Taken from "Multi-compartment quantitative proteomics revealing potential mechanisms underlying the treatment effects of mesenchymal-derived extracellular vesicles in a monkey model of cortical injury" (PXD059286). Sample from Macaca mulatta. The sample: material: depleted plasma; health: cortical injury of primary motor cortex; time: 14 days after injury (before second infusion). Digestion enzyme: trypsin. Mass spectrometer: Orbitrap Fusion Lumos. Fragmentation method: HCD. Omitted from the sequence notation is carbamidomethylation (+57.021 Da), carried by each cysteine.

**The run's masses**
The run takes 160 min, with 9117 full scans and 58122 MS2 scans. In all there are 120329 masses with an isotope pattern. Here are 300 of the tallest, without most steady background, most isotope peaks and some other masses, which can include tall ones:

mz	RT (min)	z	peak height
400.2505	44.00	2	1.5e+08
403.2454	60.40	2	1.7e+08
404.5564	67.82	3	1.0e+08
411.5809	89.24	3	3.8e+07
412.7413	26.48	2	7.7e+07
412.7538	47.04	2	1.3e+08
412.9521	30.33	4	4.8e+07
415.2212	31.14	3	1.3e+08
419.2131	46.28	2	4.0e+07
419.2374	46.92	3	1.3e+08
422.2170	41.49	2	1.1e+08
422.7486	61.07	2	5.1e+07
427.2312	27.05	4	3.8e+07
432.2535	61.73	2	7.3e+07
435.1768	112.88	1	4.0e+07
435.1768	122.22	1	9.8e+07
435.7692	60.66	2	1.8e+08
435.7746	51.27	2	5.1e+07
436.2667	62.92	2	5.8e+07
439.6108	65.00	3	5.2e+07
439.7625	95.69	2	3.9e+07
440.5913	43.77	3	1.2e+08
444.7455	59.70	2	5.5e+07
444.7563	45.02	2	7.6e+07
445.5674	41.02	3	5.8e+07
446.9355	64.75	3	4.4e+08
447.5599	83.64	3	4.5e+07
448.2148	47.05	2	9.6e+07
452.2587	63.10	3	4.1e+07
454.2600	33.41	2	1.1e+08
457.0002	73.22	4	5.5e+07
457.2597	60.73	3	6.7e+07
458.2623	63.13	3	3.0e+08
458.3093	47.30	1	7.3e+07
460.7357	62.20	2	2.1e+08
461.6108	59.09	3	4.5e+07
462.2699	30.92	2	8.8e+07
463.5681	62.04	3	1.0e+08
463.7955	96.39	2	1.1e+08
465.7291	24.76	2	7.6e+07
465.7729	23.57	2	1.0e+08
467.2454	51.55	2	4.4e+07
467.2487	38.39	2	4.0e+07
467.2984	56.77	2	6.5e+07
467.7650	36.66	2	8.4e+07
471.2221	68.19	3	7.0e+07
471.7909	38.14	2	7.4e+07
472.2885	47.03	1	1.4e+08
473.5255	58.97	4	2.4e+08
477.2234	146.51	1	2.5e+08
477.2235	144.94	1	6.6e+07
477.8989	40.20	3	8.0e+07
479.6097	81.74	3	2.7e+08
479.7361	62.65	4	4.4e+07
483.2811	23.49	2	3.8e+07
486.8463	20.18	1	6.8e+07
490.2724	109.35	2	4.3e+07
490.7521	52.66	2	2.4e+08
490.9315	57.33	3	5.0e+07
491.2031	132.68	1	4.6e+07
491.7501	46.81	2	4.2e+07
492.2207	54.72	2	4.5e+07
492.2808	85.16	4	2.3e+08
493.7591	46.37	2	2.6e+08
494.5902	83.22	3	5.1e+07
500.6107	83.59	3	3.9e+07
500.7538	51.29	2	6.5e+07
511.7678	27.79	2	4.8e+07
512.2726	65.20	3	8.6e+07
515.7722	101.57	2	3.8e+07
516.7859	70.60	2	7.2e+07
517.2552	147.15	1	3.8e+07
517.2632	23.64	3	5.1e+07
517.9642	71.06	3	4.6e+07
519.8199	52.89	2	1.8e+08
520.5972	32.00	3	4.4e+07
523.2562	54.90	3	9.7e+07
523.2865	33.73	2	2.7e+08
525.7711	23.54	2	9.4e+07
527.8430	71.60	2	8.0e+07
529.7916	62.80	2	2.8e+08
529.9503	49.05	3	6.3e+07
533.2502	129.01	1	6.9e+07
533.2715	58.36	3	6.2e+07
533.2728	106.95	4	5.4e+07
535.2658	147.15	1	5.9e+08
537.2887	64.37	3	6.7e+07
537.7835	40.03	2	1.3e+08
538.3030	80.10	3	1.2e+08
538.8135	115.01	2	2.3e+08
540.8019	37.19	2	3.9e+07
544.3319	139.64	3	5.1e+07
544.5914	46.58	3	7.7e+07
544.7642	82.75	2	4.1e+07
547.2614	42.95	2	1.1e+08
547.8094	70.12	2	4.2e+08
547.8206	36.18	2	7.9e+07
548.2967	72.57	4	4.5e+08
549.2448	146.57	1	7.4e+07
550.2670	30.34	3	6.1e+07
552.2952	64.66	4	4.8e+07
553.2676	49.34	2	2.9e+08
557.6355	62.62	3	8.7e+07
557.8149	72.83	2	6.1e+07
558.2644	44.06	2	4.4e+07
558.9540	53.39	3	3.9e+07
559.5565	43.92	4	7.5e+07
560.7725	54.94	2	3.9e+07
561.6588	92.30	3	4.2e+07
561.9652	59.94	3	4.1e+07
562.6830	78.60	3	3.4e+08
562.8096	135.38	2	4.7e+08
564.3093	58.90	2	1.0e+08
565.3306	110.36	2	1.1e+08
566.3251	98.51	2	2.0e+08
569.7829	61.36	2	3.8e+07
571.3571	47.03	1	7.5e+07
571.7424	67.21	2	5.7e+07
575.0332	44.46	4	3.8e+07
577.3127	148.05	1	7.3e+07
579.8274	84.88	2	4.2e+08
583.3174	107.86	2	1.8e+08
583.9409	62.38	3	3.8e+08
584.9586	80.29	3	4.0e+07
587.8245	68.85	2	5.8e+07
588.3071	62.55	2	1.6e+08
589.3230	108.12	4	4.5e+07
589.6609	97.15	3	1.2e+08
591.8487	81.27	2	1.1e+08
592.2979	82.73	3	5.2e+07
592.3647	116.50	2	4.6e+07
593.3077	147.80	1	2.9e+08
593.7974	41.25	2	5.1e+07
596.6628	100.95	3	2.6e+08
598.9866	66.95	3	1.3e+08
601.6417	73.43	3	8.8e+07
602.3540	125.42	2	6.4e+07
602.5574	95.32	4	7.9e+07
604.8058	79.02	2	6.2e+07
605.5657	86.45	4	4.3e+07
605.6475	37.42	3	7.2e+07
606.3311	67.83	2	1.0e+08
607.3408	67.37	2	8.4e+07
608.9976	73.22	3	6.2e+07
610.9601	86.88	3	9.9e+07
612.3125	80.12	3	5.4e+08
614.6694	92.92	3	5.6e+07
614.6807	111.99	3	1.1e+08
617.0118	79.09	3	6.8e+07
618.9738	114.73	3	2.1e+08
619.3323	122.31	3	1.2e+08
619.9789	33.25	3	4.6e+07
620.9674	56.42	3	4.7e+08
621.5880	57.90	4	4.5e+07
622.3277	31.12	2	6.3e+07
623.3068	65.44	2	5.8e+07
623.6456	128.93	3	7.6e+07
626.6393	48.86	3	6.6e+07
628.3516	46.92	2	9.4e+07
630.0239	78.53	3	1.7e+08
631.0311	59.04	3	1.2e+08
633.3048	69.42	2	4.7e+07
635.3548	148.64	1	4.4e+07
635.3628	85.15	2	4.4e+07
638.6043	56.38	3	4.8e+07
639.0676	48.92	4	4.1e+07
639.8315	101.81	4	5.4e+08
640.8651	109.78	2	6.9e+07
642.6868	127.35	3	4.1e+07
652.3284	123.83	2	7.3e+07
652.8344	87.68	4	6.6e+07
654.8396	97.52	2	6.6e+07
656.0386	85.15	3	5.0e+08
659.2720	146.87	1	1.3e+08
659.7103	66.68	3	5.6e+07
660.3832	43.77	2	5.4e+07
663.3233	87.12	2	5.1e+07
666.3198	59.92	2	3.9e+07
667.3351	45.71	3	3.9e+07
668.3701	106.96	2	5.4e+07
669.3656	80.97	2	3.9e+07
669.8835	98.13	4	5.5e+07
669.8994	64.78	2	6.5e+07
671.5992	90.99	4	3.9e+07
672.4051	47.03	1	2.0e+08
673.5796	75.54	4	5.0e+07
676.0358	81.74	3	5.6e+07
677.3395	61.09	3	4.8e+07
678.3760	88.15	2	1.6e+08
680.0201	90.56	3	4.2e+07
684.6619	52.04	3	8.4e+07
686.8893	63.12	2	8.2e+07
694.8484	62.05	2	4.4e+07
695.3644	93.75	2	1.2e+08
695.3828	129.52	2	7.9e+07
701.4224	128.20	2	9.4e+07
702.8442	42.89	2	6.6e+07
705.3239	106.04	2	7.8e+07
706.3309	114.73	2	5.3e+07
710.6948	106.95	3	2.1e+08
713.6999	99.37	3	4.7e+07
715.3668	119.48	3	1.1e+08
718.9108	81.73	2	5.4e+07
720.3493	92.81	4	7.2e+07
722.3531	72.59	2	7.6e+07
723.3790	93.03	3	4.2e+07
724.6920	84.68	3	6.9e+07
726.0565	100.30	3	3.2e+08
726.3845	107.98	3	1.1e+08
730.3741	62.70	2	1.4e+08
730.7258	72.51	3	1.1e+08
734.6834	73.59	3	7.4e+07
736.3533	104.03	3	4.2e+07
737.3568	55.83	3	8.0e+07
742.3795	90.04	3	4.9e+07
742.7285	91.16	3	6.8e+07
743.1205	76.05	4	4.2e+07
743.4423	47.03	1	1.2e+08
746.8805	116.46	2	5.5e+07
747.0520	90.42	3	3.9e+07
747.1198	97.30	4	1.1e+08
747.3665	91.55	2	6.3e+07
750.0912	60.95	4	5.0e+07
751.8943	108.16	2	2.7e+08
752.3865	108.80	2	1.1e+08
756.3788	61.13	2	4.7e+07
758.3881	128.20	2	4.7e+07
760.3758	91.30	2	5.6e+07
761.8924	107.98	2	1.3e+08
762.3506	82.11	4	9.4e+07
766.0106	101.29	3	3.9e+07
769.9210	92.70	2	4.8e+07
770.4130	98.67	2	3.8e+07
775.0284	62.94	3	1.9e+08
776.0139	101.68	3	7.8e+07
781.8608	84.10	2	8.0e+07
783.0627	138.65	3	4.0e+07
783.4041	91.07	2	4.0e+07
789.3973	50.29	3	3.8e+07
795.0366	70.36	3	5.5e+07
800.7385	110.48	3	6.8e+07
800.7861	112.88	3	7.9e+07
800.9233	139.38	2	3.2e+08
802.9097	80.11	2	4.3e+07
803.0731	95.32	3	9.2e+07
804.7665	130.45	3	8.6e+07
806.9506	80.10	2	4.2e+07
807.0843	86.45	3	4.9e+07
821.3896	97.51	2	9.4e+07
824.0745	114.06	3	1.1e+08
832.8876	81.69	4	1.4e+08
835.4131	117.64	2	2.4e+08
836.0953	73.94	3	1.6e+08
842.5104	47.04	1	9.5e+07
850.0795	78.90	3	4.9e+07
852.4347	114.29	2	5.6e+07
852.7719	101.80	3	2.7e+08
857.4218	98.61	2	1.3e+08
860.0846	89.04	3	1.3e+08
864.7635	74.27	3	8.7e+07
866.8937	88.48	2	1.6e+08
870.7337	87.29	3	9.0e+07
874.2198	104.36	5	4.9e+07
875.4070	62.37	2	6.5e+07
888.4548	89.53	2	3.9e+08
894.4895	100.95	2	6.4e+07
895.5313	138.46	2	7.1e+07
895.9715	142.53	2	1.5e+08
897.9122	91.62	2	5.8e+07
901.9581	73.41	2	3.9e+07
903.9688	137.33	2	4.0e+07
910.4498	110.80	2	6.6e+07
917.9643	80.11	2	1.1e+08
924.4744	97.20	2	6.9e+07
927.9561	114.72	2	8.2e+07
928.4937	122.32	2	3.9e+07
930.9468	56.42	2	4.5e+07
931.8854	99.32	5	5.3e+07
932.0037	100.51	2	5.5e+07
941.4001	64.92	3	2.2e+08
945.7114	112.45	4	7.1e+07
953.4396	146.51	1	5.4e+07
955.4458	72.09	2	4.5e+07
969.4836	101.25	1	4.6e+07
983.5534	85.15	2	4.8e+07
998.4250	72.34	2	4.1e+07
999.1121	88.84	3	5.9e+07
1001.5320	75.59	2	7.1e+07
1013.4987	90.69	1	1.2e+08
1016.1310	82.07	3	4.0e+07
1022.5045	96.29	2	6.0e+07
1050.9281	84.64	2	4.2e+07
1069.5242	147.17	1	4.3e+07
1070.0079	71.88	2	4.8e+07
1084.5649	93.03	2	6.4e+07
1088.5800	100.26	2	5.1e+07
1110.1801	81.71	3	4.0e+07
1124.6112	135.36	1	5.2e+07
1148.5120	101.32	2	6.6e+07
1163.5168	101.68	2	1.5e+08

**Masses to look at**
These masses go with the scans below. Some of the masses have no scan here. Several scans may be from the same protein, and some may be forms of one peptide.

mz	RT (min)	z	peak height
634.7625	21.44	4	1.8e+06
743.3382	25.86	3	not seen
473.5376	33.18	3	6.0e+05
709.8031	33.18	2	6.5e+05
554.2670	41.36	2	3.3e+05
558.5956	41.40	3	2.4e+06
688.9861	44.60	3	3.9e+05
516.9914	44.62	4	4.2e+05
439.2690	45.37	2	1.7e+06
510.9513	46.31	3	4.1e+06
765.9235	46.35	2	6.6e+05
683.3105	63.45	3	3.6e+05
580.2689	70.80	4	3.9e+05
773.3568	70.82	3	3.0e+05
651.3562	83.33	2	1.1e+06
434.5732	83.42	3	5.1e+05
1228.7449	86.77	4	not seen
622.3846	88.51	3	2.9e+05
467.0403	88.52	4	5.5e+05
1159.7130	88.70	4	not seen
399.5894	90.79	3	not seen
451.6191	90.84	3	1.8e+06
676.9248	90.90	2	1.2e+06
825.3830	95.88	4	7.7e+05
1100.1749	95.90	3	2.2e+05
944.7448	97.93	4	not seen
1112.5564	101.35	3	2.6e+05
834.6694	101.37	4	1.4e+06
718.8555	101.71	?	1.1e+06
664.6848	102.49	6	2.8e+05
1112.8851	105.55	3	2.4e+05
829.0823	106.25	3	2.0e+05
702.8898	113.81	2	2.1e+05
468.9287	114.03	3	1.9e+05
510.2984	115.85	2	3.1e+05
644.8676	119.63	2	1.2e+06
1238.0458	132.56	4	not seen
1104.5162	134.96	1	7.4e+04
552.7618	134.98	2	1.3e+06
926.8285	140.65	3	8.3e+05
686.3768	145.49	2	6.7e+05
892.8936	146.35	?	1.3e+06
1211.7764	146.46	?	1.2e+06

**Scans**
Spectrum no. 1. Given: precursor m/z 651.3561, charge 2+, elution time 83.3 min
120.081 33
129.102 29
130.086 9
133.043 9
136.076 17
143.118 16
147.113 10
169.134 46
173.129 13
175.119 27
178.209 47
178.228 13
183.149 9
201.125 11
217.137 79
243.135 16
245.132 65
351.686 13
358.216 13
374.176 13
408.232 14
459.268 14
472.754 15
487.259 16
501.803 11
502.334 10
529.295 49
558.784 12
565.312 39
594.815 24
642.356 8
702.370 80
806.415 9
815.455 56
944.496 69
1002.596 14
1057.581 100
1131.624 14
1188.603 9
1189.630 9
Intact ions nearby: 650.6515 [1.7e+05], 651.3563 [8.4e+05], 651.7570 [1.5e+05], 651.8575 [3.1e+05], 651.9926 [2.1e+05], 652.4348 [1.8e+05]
Assigned peaks: y1+ +R at 175.12; y4+ +NLY at 565.31; y5+ +H at 702.37; y5++ at 351.69; y6+ +L at 815.46; y6++ at 408.23; y7+ +E at 944.50; y7++ at 472.75; y8+ +L at 1057.58; y8++ at 529.30; y9++ +M at 594.82; b2+ +LM at 245.13; b3+ +L at 358.22; b4+ +E at 487.26; a2+ at 217.14; a4+ at 459.27; prec-H2O++ at 642.36; int. LE at 243.14; int. MLE at 374.18; Y immonium at 136.08
Best candidate: LMLELHNLYR [firm, 99%]
Protein: Peptidase inhibitor 16 (PI16, F6RSK7)

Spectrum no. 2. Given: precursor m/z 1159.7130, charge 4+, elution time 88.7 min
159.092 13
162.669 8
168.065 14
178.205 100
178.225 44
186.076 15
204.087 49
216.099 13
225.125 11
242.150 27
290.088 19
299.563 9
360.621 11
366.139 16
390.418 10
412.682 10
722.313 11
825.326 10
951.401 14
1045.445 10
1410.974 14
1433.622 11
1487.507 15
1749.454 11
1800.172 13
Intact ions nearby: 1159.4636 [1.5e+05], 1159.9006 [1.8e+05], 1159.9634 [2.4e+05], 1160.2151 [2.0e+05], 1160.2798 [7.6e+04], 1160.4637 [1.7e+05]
Assigned peaks: -
Best candidate: no confident match

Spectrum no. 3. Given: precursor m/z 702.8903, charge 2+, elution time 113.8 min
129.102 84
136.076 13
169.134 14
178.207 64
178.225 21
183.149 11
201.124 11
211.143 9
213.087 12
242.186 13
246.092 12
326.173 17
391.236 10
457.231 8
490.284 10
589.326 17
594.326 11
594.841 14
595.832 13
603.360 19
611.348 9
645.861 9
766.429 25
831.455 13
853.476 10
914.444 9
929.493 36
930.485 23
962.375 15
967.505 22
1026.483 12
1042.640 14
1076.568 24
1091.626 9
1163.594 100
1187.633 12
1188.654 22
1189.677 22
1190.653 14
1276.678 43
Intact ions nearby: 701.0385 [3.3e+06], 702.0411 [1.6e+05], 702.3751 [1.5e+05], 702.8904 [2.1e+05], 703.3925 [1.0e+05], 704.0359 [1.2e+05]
Assigned peaks: y4+ at 490.28; y5+ +L at 603.36; y6+ +Y at 766.43; y7+ +Y at 929.49; y8+ +F at 1076.57; y9+ +S at 1163.59; y10+ +L at 1276.68; b2+ +KL at 242.19; Y immonium at 136.08
Best candidate: KLSFYYLIMAR [firm, 99%]
Protein: Alpha-2-macroglobulin (A2M, I0FKF5)

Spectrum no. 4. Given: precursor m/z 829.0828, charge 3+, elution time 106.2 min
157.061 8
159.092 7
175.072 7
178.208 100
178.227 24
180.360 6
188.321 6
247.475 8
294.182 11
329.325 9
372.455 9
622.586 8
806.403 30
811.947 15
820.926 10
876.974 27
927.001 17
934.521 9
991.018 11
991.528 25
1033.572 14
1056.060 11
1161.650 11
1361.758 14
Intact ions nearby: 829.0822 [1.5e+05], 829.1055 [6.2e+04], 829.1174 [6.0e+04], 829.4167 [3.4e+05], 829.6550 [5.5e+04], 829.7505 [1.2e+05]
Assigned peaks: y2+ +FK at 294.18; y7+ at 806.40; y9+ +VK at 1033.57; y12+ +TVQ at 1361.76; y15++ +MFL at 876.97; y17++ +EV at 991.02; b2+ +SS at 175.07; b2-H2O+ at 157.06; y17++ 13C at 991.53
Best candidate: SSSNEEVMFLTVQVKGPTQEFK [good, 90%]
Protein: Alpha-2-macroglobulin (A2M, I0FKF5)

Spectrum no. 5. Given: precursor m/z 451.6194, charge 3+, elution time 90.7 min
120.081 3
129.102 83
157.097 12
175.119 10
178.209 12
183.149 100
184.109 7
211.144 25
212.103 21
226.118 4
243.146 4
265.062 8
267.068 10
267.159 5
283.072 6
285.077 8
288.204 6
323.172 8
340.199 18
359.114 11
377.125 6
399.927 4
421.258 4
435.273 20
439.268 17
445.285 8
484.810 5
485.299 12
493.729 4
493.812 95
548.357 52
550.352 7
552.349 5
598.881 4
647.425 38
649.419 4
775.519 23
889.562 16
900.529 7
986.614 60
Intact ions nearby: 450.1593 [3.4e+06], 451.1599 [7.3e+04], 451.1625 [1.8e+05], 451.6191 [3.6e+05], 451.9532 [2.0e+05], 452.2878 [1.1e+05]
Assigned peaks: y1+ +R at 175.12; y2+ +I at 288.20; y3+ +F at 435.27; y4+ +I at 548.36; y5+ +V at 647.43; y6+ +K at 775.52; y7+ +N at 889.56; y7++ at 445.29; y8+ +P at 986.61; y8++ at 493.81; y9++ +I at 550.35; y10++ +P at 598.88; b2+ +GV at 157.10; y8-NH3++ at 485.30; a2+ at 129.10; int. PI-CO at 183.15; int. PN-CO at 184.11; int. PI at 211.14; int. PN at 212.10; int. NK at 243.15; int. PNK at 340.20; int. PNKV at 439.27; int. PNKVI at 552.35; F immonium at 120.08
Best candidate: GVPIPNKVIFIR [firm, 99%]
Protein: Alpha-2-macroglobulin (A2M, I0FKF5)

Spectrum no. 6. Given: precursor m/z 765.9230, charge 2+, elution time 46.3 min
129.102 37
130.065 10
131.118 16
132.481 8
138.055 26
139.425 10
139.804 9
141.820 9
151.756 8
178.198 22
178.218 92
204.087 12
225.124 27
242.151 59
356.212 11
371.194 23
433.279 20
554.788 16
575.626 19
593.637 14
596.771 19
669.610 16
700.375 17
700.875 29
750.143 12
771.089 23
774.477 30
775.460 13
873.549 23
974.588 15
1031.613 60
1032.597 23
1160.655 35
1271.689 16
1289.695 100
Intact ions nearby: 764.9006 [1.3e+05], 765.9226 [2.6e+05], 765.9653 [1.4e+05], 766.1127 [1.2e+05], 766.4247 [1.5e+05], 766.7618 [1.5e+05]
Assigned peaks: y4+ at 433.28; y7+ +VEL at 774.48; y8+ +V at 873.55; y9+ +T at 974.59; y10+ +G at 1031.61; y11+ +E at 1160.66; y12+ +E at 1289.70; b2+ +IQ at 242.15; b3+ +E at 371.19; y1-H2O+ at 129.10; y12-H2O+ at 1271.69; y13-H2O++ at 700.38; y13-NH3++ at 700.88; b2-NH3+ at 225.12
Best candidate: IQEEGTVVELTGKK [firm, 99%]
Protein: Alpha-2-macroglobulin (A2M, I0FKF5)

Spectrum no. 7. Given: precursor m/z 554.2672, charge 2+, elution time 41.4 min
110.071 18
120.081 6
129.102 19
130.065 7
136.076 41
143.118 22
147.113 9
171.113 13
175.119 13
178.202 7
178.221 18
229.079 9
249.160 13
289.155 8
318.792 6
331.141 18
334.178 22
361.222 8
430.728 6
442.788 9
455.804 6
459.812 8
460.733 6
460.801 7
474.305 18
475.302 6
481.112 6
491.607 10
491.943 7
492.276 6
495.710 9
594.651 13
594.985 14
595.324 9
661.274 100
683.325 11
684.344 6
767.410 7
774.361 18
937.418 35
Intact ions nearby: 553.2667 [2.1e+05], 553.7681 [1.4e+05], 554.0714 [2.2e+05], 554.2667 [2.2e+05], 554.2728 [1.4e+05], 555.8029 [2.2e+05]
Assigned peaks: y1+ +R at 175.12; y5+ at 661.27; y5++ at 331.14; y6+ +L at 774.36; y7+ +Y at 937.42; b2+ +AV at 171.11; b3+ +Y at 334.18; a2+ at 143.12; Y immonium at 136.08
Best candidate: AVYLPNCDR [firm, 98%]
Protein: Insulin-like growth factor-binding protein 5 (IGFBP5, F6YKJ0)

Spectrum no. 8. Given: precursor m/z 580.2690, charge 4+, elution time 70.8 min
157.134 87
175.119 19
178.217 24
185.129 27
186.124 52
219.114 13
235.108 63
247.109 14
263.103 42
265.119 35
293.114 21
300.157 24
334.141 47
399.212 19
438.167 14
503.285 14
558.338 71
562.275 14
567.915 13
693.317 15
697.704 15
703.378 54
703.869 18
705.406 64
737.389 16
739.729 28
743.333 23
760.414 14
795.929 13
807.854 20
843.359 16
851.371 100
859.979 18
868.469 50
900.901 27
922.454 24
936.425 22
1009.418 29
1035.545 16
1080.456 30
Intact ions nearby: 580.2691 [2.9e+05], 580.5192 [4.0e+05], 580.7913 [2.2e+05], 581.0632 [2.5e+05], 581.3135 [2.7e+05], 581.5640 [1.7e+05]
Assigned peaks: y1+ +R at 175.12; y3+ +HS at 399.21; y4+ +Y at 562.28; y5+ +M at 693.32; y8+ +SND at 1009.42; y9+ +A at 1080.46; y12++ +YNK at 743.33; y13++ +E at 807.85; y14++ +S at 851.37; y14+++ at 567.92; y15++ +V at 900.90; y16++ +A at 936.43; b2+ +AL at 185.13; b3+ +D at 300.16; a2+ at 157.13; int. DFA at 334.14
Best candidate: ALDFAVSEYNKASNDMYHSR [firm, 99%]
Protein: Cystatin-C (CST3, O19092)

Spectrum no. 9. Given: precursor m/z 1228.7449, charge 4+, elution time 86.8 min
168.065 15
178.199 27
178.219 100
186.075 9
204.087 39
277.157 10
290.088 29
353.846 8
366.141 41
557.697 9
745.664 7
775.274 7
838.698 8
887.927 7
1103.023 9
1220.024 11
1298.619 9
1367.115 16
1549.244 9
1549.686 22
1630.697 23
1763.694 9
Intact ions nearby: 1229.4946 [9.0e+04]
Assigned peaks: -
Best candidate: unknown

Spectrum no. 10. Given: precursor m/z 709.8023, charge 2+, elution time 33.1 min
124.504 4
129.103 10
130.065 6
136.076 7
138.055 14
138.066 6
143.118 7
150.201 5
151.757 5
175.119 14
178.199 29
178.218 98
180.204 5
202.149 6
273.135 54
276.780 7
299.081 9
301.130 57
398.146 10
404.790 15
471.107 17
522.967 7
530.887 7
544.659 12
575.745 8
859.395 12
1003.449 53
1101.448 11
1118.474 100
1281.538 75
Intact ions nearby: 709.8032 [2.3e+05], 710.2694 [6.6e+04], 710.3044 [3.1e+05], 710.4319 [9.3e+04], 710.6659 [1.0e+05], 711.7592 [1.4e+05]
Assigned peaks: y1+ +R at 175.12; y7+ at 859.40; y9+ +GS at 1003.45; y10+ +D at 1118.47; y11+ +Y at 1281.54; b2+ +HY at 301.13; y10-NH3+ at 1101.45; b3-H2O+ at 398.15; a2+ at 273.14; Y immonium at 136.08
Best candidate: HYDGSYSTFGER [good, 90%]
Protein: Alpha-2-macroglobulin (A2M, I0FKF5)

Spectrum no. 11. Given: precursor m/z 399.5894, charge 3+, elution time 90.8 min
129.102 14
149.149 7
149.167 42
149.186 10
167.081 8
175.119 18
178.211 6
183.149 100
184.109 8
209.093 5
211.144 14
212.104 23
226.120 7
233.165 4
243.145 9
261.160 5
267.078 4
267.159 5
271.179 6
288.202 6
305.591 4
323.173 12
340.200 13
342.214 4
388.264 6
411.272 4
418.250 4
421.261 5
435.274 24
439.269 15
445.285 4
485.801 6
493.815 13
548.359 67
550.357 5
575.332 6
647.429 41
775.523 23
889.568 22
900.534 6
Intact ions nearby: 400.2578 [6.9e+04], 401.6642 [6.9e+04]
Compared with scan 5, this peptide measures about 156.09 Da lighter. Shared peaks include that scan's y3+, y4+, y5+, y6+, y7+, y7++, y8++ and y9++.
Assigned peaks: y1+ +R at 175.12; y2+ +I at 288.20; y3+ +F at 435.27; y4+ +I at 548.36; y5+ +V at 647.43; y6+ +K at 775.52; y6++ at 388.26; y7+ +N at 889.57; y7++ at 445.29; y8++ +P at 493.82; y9++ +I at 550.36; b2+ +PI at 211.14; y2-NH3+ at 271.18; y3-NH3+ at 418.25; b5-NH3++ at 267.16; a2+ at 183.15; int. PN-CO at 184.11; int. PN at 212.10; int. IF-CO at 233.17; int. NK at 243.15; int. IF at 261.16; int. PNK at 340.20; int. NKV at 342.21; int. PNKV at 439.27
Best candidate: PIPNKVIFIR [firm, 99%]
Protein: Alpha-2-macroglobulin (A2M, I0FKF5)

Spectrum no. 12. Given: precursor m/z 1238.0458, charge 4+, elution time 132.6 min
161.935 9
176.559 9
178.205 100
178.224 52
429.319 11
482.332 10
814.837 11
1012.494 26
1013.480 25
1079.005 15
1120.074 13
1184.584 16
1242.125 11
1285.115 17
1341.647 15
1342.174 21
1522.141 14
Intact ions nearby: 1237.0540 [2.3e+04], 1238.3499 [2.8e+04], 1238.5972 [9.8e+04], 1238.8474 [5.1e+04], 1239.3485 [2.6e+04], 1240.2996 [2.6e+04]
Assigned peaks: -
Best candidate: unidentified

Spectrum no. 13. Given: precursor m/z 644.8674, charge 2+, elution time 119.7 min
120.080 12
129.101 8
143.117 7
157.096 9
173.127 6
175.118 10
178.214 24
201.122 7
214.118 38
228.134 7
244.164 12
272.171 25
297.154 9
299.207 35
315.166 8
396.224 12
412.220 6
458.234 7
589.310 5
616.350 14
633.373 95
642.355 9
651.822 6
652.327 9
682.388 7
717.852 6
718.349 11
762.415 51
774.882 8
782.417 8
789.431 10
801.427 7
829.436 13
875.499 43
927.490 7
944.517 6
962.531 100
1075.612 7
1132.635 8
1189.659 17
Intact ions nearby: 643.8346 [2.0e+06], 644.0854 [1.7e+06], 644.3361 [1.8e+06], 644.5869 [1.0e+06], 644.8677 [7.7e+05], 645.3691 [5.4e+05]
Assigned peaks: y1+ +R at 175.12; y5+ at 633.37; y6+ +E at 762.42; y7+ +L at 875.50; y8+ +S at 962.53; y9+ +L at 1075.61; y10+ +G at 1132.64; y11+ +G at 1189.66; b2+ +VG at 157.10; b3+ +G at 214.12; y5-NH3+ at 616.35; y8-H2O+ at 944.52; b5-H2O+ at 396.22; a2+ at 129.10; int. LS-CO at 173.13; int. LS at 201.12; int. GGL at 228.13; int. GGLS at 315.17; F immonium at 120.08
Best candidate: VGGLSLEPFLTR [firm, 99%]
Protein: Monocyte differentiation antigen CD14 (EGK_16922, G7MUY7)

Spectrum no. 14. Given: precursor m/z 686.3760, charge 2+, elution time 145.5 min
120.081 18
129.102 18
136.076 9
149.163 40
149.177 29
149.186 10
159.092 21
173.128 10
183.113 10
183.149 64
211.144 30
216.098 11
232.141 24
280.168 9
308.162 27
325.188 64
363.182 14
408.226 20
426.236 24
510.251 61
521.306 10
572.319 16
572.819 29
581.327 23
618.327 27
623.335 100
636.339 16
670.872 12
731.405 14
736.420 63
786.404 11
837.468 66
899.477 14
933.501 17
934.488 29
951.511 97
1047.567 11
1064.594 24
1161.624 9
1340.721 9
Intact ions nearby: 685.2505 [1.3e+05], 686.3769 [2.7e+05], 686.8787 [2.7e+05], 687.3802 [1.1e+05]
Assigned peaks: -
Best candidate: no confident match

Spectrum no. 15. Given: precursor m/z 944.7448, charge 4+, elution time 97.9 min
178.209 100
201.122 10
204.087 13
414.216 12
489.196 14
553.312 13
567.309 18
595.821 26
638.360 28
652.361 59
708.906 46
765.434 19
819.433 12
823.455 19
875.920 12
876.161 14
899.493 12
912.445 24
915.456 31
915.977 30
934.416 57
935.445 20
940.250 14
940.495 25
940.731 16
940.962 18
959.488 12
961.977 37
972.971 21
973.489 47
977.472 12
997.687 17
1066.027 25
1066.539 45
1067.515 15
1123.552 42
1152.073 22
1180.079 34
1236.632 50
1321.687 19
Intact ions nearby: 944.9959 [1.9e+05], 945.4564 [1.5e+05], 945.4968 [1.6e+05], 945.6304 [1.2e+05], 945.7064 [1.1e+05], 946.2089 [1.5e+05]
Assigned peaks: -
Best candidate: no peptide assigned

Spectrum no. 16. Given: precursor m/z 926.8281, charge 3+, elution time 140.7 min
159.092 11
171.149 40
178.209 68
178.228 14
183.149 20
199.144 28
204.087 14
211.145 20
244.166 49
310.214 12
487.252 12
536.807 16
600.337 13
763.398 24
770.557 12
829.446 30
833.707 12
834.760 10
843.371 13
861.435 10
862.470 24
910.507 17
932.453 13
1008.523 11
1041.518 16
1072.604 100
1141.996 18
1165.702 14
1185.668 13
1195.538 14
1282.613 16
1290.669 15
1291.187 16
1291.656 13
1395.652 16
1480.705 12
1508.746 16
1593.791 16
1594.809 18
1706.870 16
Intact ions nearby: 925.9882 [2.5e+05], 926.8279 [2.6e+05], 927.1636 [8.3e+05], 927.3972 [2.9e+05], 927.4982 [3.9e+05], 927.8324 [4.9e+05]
Assigned peaks: y2+ +PK at 244.17; y4+ +QD at 487.25; y5+ +I at 600.34; y6+ +Y at 763.40; y7+ +V at 862.47; y9+ +PL at 1072.60; y9++ at 536.81; y22++ at 1290.67; b2+ +VV at 199.14; b13+ at 1480.71; b14+ +L at 1593.79; b15+ +I at 1706.87; a2+ at 171.15; int. IP-CO at 183.15; int. IP at 211.15; int. PLV at 310.21
Best candidate: VVSLDENFHPVNELIPLVYIQDPK [good, 90%]
Protein: Alpha-2-macroglobulin (A2M, I0FKF5)

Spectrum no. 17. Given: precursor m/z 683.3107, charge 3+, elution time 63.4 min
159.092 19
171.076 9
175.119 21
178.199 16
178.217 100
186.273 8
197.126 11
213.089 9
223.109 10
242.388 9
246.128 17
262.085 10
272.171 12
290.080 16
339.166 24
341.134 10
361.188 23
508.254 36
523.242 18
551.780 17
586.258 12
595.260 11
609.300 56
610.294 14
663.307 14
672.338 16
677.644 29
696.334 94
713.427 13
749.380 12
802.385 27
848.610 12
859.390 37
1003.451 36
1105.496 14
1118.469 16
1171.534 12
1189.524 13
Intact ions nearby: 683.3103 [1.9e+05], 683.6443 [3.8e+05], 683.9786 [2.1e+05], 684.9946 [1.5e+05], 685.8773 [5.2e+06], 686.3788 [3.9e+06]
Against scan 10, this peptide measures about 629.32 Da heavier. Shared peaks include that scan's y1+, y7+, y9+ and y10+.
Assigned peaks: y1+ +R at 175.12; y3+ +GE at 361.19; y4+ +F at 508.25; y5+ +T at 609.30; y6+ +S at 696.33; y7+ +Y at 859.39; y9+ +GS at 1003.45; y10+ +D at 1118.47; b3+ +[Gln->pyro-Glu]-QLN at 339.17; b8++ at 523.24; b10+ +GS at 1189.52; b10++ at 595.26; b6-H2O+ at 749.38; b10-H2O+ at 1171.53; b10-H2O++ at 586.26; a2+ at 197.13; prec-NH3+++ at 677.64
Best candidate: [Gln->pyro-Glu]-QLNYKHYDGSYSTFGER [firm, 99%]
Protein: Alpha-2-macroglobulin (A2M, I0FKF5)

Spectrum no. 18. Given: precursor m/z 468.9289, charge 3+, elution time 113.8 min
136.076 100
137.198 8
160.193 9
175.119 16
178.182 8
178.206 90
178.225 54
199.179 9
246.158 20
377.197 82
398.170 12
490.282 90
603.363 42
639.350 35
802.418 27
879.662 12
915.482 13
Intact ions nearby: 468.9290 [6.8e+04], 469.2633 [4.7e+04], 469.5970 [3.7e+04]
Assigned peaks: y1+ +R at 175.12; y2+ +A at 246.16; y3+ +M at 377.20; y4+ +I at 490.28; y5+ +L at 603.36; b5+ at 639.35; b6+ +Y at 802.42; int. SFY at 398.17; Y immonium at 136.08
Best candidate: KLSFYYLIMAR [firm, 99%]
Protein: Alpha-2-macroglobulin (A2M, I0FKF5)

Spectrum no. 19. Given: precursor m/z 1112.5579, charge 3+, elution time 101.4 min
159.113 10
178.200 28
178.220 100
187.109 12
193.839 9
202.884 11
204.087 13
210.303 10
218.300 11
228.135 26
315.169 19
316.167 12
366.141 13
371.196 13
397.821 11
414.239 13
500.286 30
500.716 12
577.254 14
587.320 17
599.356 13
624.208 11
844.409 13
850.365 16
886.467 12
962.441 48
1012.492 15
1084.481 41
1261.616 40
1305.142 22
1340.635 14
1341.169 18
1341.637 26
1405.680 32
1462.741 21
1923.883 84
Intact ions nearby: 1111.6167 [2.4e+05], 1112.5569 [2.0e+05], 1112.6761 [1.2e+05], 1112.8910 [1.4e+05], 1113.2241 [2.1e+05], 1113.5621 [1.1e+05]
Assigned peaks: y5+ at 577.25; y7+ +CI at 850.37; y9+ +PH at 1084.48; y16+ at 1923.88; y16++ at 962.44; y22++ at 1261.62; y23++ +S at 1305.14; y24++ +A at 1340.64; b2+ +VS at 187.11; b4+ +VQ at 414.24; a2+ at 159.11; int. SVQ at 315.17; int. PAF at 316.17; int. QLE at 371.20; int. PAFLA at 500.29; int. PAFLAV at 599.36
Best candidate: VSVQLEASPAFLAVPVEKEQEPHCICANGR [good, 90%]
Protein: Alpha-2-macroglobulin (A2M, I0FKF5)

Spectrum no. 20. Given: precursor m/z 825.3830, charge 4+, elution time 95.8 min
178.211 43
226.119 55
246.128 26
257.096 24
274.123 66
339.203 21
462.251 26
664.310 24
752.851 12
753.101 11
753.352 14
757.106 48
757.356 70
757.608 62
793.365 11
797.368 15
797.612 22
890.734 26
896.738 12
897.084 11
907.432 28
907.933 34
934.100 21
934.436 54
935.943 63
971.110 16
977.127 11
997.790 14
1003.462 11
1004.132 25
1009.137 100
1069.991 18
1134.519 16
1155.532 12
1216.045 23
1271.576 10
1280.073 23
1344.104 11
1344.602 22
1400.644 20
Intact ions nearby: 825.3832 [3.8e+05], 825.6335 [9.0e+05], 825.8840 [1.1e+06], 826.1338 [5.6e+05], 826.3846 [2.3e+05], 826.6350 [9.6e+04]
Assigned peaks: y4+ at 462.25; y6+ +SD at 664.31; y16++ at 907.43; y17++ +G at 935.94; y19++ +MH at 1069.99; y20++ +E at 1134.52; y21++ +Y at 1216.05; y22++ +Q at 1280.07; y23++ +Q at 1344.10; y24++ +L at 1400.64; y24+++ at 934.10; y26+++ +PQ at 1009.14; y26++++ at 757.11; b2+ +IC at 274.12; y13-NH3++ at 757.36; a2+ at 246.13; int. PQ at 226.12; int. PQL at 339.20; y16++ 13C at 907.93; y24+++ 13C at 934.44; y23++ 13C at 1344.60
Best candidate: ICPQLQQYEMHGPEGLRVGYYDSDVMGR [good, 90%]
Protein: Alpha-2-macroglobulin (A2M, I0FKF5)

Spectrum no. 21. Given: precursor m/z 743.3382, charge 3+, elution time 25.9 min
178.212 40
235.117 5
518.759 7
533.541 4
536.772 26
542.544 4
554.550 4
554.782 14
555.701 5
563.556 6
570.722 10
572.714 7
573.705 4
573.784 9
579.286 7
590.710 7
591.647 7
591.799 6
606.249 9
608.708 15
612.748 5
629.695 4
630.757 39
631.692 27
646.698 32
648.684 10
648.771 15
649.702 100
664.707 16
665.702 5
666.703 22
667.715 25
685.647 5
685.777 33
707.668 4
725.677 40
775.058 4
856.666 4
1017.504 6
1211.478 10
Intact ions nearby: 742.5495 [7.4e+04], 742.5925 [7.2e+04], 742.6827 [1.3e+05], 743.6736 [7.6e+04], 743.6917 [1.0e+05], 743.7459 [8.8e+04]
Assigned peaks: y5+ at 579.29; y10+ at 1211.48; y10++ at 606.25; b9+ at 1017.50
Best candidate: GKRPYQEGTPCSQCPSGYR [tentative, 60%]; else none of these [tentative, 40%]
Protein: Peptidase inhibitor 16 (PI16, F6RSK7), if the peptide is right

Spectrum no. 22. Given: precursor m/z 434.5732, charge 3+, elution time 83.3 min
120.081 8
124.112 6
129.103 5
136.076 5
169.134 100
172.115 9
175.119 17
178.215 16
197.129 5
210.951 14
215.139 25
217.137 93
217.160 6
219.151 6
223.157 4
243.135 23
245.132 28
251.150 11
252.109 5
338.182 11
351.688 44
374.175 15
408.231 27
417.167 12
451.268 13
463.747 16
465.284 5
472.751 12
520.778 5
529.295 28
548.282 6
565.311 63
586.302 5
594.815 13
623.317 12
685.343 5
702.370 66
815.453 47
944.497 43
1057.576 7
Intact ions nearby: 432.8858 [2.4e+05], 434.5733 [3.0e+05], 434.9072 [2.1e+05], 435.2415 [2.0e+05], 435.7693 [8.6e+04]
Same neutral mass as scan 1, at another charge and at about the same time. The peaks in common include that scan's y5++, y6+, y6++, y7+, y7++, y8+, y8++ and y9++.
Assigned peaks: y1+ +R at 175.12; y2+ +Y at 338.18; y3+ +L at 451.27; y4+ +N at 565.31; y5+ +H at 702.37; y5++ at 351.69; y6+ +L at 815.45; y6++ at 408.23; y7+ +E at 944.50; y7++ at 472.75; y8+ +L at 1057.58; y8++ at 529.30; y9++ +M at 594.82; b2+ +LM at 245.13; y4-NH3+ at 548.28; y5-NH3+ at 685.34; y7-H2O++ at 463.75; y8-NH3++ at 520.78; y9-NH3++ at 586.30; a2+ at 217.14; int. LE-CO at 215.14; int. LH-CO at 223.16; int. LE at 243.14; int. LH at 251.15; int. HN at 252.11; int. MLE at 374.18; Y immonium at 136.08
Best candidate: LMLELHNLYR [firm, 99%]
Protein: Peptidase inhibitor 16 (PI16, F6RSK7)

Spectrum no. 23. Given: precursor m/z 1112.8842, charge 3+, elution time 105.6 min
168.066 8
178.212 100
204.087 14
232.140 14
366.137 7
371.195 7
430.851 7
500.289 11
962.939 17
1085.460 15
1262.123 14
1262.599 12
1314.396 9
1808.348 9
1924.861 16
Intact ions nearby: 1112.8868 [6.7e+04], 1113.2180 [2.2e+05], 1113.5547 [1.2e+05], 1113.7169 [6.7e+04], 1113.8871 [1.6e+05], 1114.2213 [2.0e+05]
Relative to scan 19, the neutral mass is about 0.98 Da heavier. Shifted by that mass, divided by the ion's charge: that scan's y9+ to 1085.46, y16+ to 1924.86, y16++ to 962.94, y22++ to 1262.12.
Assigned peaks: y2+ +GR at 232.14; y9+ at 1085.46; y16+ at 1924.86; y16++ at 962.94; y22++ at 1262.12; int. QLE at 371.20; int. PAFLA at 500.29
Best candidate: VSVQLEASPAFLAVPVEKEQEPHCICAN[Deamidated]GR [tentative, 60%]; else none of these [tentative, 40%]
Protein: Alpha-2-macroglobulin (A2M, I0FKF5), if the peptide is right

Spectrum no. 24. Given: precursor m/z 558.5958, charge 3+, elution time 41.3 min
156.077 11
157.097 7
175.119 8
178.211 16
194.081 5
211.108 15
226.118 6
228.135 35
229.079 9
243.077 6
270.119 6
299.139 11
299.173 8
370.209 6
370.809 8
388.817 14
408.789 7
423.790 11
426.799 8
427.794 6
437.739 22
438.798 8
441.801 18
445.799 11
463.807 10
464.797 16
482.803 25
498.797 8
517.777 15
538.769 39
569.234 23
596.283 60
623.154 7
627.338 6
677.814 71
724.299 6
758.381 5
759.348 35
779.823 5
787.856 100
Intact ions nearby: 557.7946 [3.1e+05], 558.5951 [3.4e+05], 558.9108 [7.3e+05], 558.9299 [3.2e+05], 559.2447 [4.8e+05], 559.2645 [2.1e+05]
Assigned peaks: y1+ +R at 175.12; y8++ at 437.74; y10++ +SD at 538.77; y11++ +D at 596.28; y12++ +Y at 677.81; y13++ +Y at 759.35; y14++ +G at 787.86; b2+ +VG at 157.10; y6-NH3+ at 627.34; y7-NH3+ at 758.38
Best candidate: VGYYDSDVMGRGQAR [firm, 99%]
Protein: Alpha-2-macroglobulin (A2M, I0FKF5)

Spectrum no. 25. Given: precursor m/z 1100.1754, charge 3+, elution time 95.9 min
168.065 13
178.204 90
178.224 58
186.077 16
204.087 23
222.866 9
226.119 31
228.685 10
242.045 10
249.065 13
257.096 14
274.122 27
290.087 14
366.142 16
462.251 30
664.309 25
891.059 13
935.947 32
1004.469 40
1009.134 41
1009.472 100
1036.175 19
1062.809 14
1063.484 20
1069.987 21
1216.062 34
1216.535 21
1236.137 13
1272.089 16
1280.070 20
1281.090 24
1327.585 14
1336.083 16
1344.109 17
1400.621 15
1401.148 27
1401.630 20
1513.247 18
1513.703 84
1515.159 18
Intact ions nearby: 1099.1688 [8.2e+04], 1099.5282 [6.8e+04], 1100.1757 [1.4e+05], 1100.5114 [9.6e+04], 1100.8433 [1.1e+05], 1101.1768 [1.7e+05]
The same neutral mass as scan 20, in a different charge state and at about the same time. The peaks in common include scan 20's y6+, y17++, y19++, y21++, y22++, y23++, y24++ and y26+++.
Assigned peaks: y4+ at 462.25; y6+ +SD at 664.31; y17++ at 935.95; y18++ +H at 1004.47; y19++ +M at 1069.99; y21++ +YE at 1216.06; y22++ +Q at 1280.07; y23++ +Q at 1344.11; y24++ +L at 1400.62; y26+++ +PQ at 1009.13; b2+ +IC at 274.12; y13-NH3+ at 1513.70; y26+++ 13C at 1009.47
Best candidate: ICPQLQQYEMHGPEGLRVGYYDSDVMGR [good, 90%]
Protein: Alpha-2-macroglobulin (A2M, I0FKF5)

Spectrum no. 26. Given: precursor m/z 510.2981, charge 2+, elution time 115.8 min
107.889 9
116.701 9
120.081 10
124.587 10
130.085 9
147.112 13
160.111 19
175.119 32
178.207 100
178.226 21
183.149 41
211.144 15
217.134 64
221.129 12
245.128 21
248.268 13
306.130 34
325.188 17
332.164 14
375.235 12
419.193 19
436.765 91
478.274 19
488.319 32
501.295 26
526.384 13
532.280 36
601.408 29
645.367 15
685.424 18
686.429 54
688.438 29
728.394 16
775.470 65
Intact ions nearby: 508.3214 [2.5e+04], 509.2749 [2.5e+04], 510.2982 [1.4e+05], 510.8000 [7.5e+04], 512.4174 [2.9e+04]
Assigned peaks: y1+ +R at 175.12; y3+ +VT at 375.24; y4+ +L at 488.32; y5+ +L at 601.41; y6+ +S at 688.44; b3+ +APY at 332.16; b4+ +S at 419.19; b5+ +L at 532.28; b6+ +L at 645.37; prec-H2O++ at 501.30
Best candidate: APYSLLVTR [firm, 98%]
Protein: Aconitate hydratase, mitochondrial (ACO2, A0A1D5RC78)

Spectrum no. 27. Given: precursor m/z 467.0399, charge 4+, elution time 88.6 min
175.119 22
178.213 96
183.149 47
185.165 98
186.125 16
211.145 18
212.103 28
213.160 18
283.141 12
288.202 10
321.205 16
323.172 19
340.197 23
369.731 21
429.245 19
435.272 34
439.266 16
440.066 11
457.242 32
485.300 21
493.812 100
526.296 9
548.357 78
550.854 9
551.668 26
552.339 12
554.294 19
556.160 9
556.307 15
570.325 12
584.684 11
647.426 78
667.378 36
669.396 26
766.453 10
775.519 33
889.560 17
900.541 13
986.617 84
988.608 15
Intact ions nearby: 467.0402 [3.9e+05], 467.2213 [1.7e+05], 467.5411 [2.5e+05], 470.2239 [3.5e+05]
Against scan 5, the neutral mass is about 512.29 Da heavier. Recurring here: scan 5's y2+, y3+, y4+, y5+, y6+, y7+, y8+ and y8++. Moved by the same mass: scan 5's b2+ to 669.40 (b7+ here).
Assigned peaks: y1+ +R at 175.12; y2+ +I at 288.20; y3+ +F at 435.27; y4+ +I at 548.36; y5+ +V at 647.43; y6+ +K at 775.52; y7+ +N at 889.56; y8+ +P at 986.62; y8++ at 493.81; y15+++ at 551.67; b2+ +LV at 213.16; b6+ at 570.33; b7+ +V at 669.40; b8+ +P at 766.45; y8-NH3++ at 485.30; a2+ at 185.17; int. PI-CO at 183.15; int. GK at 186.13; int. PI at 211.15; int. PN at 212.10; int. PNK at 340.20; int. PNKV at 439.27
Best candidate: LVDGKGVPIPNKVIFIR [firm, 99%]
Protein: Alpha-2-macroglobulin (A2M, I0FKF5)

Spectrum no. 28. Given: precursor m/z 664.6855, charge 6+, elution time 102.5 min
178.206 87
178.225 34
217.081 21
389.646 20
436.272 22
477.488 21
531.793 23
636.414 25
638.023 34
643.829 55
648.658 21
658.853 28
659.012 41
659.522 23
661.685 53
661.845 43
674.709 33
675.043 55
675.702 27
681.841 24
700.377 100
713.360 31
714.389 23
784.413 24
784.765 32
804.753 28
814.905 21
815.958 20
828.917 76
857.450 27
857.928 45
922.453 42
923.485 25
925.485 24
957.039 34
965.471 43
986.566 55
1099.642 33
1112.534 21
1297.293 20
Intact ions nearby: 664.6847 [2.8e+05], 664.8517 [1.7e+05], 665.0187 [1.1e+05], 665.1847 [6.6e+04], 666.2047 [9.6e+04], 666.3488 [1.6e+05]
Assigned peaks: y9++ at 436.27; y10+ +N[Deamidated] at 986.57; y11+ +L at 1099.64; y18+++ at 638.02; y20+++ +TQ at 714.39; b6+ at 713.36; b8+ +PL at 923.49; b11++ +PHE at 643.83; b12++ +L at 700.38; b14++ +PC at 828.92; prec-NH3^6 at 661.69
Best candidate: SFVHLEPLPHELPCGQTQTVQAHYILN[Deamidated]GGALQGLKK selected as M+1 [fair, 80%]; else none of these [speculative, 20%]
Protein: Alpha-2-macroglobulin (A2M, I0FKF5), if the peptide is right

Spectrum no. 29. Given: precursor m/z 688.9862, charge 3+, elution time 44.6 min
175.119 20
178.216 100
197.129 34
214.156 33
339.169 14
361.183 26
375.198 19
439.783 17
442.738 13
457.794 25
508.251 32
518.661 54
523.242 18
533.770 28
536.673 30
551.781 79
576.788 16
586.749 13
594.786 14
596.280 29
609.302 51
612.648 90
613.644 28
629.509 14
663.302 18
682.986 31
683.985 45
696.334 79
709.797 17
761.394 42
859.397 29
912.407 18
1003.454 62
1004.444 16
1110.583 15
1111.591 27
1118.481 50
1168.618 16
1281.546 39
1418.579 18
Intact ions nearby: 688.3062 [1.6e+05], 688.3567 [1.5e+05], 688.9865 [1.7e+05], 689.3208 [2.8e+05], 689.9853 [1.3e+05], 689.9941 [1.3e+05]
Relative to scan 17, this peptide measures about 17.03 Da heavier. Recurring here: scan 17's y1+, y3+, y4+, y5+, y6+, y7+, y9+ and y10+.
Assigned peaks: y1+ +R at 175.12; y3+ +GE at 361.18; y4+ +F at 508.25; y5+ +T at 609.30; y6+ +S at 696.33; y7+ +Y at 859.40; y9+ +GS at 1003.45; y10+ +D at 1118.48; y11+ +Y at 1281.55; y12++ +H at 709.80; y15++ +NYK at 912.41; b3-NH3+ at 339.17; b8-NH3++ at 523.24; b10-H2O++ at 594.79; a2+ at 214.16; prec-H2O+++ at 682.99
Best candidate: QLNYKHYDGSYSTFGER [firm, 99%]
Protein: Alpha-2-macroglobulin (A2M, I0FKF5)

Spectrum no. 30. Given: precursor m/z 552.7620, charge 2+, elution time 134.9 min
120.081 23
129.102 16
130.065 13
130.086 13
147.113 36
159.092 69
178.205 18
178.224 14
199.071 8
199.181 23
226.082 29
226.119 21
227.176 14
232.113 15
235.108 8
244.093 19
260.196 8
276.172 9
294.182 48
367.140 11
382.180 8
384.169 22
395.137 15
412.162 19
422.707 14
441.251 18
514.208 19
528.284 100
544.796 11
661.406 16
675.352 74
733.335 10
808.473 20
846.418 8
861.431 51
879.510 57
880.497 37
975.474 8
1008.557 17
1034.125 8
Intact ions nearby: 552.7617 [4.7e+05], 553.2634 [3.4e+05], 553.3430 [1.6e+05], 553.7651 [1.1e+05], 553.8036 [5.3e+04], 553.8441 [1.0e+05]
Assigned peaks: y1+ +K at 147.11; y2+ +F at 294.18; y3+ +F at 441.25; y4+ +S at 528.28; y5+ +F at 675.35; y6+ +W at 861.43; y7+ +N at 975.47; b2+ +EN at 244.09; y1-H2O+ at 129.10; y1-NH3+ at 130.09; y2-H2O+ at 276.17; y6-NH3++ at 422.71; b2-H2O+ at 226.08; b3-H2O+ at 412.16; int. FS at 235.11; int. FSF at 382.18; F immonium at 120.08; W immonium at 159.09
Best candidate: ENWFSFFK [firm, 99%]
Protein: Serum amyloid A protein (SAA4, F6V9Q5)

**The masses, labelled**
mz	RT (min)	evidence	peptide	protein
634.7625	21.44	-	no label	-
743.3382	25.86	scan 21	GKRPYQEGTPCSQCPSGYR (uncertain)	PI16, if the peptide is right
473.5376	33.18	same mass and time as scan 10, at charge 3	HYDGSYSTFGER	A2M
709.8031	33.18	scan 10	HYDGSYSTFGER	A2M
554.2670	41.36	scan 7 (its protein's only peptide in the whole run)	AVYLPNCDR	IGFBP5 (rests on one peptide)
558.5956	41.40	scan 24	VGYYDSDVMGRGQAR	A2M
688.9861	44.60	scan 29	QLNYKHYDGSYSTFGER	A2M
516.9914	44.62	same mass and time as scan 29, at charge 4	QLNYKHYDGSYSTFGER	A2M
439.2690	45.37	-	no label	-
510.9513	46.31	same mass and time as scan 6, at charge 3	IQEEGTVVELTGKK	A2M
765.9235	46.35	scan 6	IQEEGTVVELTGKK	A2M
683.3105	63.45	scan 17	[Gln->pyro-Glu]-QLNYKHYDGSYSTFGER	A2M
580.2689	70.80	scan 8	ALDFAVSEYNKASNDMYHSR	CST3
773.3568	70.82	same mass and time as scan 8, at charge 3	ALDFAVSEYNKASNDMYHSR	CST3
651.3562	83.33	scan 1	LMLELHNLYR	PI16
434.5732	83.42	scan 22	LMLELHNLYR	PI16
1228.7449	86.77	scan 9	no label	-
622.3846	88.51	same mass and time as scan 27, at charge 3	LVDGKGVPIPNKVIFIR	A2M
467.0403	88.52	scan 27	LVDGKGVPIPNKVIFIR	A2M
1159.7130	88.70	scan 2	no label	-
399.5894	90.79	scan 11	PIPNKVIFIR	A2M
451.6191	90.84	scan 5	GVPIPNKVIFIR	A2M
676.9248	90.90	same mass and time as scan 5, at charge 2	GVPIPNKVIFIR	A2M
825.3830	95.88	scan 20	ICPQLQQYEMHGPEGLRVGYYDSDVMGR	A2M
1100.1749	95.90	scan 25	ICPQLQQYEMHGPEGLRVGYYDSDVMGR	A2M
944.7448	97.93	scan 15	no label	-
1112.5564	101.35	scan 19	VSVQLEASPAFLAVPVEKEQEPHCICANGR	A2M
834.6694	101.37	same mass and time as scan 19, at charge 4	VSVQLEASPAFLAVPVEKEQEPHCICANGR	A2M
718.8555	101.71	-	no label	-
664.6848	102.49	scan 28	SFVHLEPLPHELPCGQTQTVQAHYILN[Deamidated]GGALQGLKK selected as M+1 (uncertain)	A2M, if the peptide is right
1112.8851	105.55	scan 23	VSVQLEASPAFLAVPVEKEQEPHCICAN[Deamidated]GR (uncertain)	A2M, if the peptide is right
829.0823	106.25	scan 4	SSSNEEVMFLTVQVKGPTQEFK	A2M
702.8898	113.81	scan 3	KLSFYYLIMAR	A2M
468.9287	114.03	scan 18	KLSFYYLIMAR	A2M
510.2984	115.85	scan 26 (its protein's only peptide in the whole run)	APYSLLVTR	ACO2 (rests on one peptide)
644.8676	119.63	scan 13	VGGLSLEPFLTR	Monocyte differentiation antigen CD14 (G7MUY7)
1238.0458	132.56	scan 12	no label	-
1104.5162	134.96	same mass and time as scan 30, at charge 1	ENWFSFFK	SAA4
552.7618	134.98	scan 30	ENWFSFFK	SAA4
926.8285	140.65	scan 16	VVSLDENFHPVNELIPLVYIQDPK	A2M
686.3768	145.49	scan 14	no label	-
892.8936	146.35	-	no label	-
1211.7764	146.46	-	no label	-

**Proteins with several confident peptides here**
- Scans 3, 4, 5, 6, 10, 11, 16, 17, 18, 19, 20, 24, 25, 27 and 29: 12 peptides of Alpha-2-macroglobulin (A2M, I0FKF5). These scans cover residues 94-115, 148-171, 326-339, 371-387, 492-502, 688-719, 824-853 and 1015-1031 of its 1474 residues. Scans 23 and 28 may belong here too.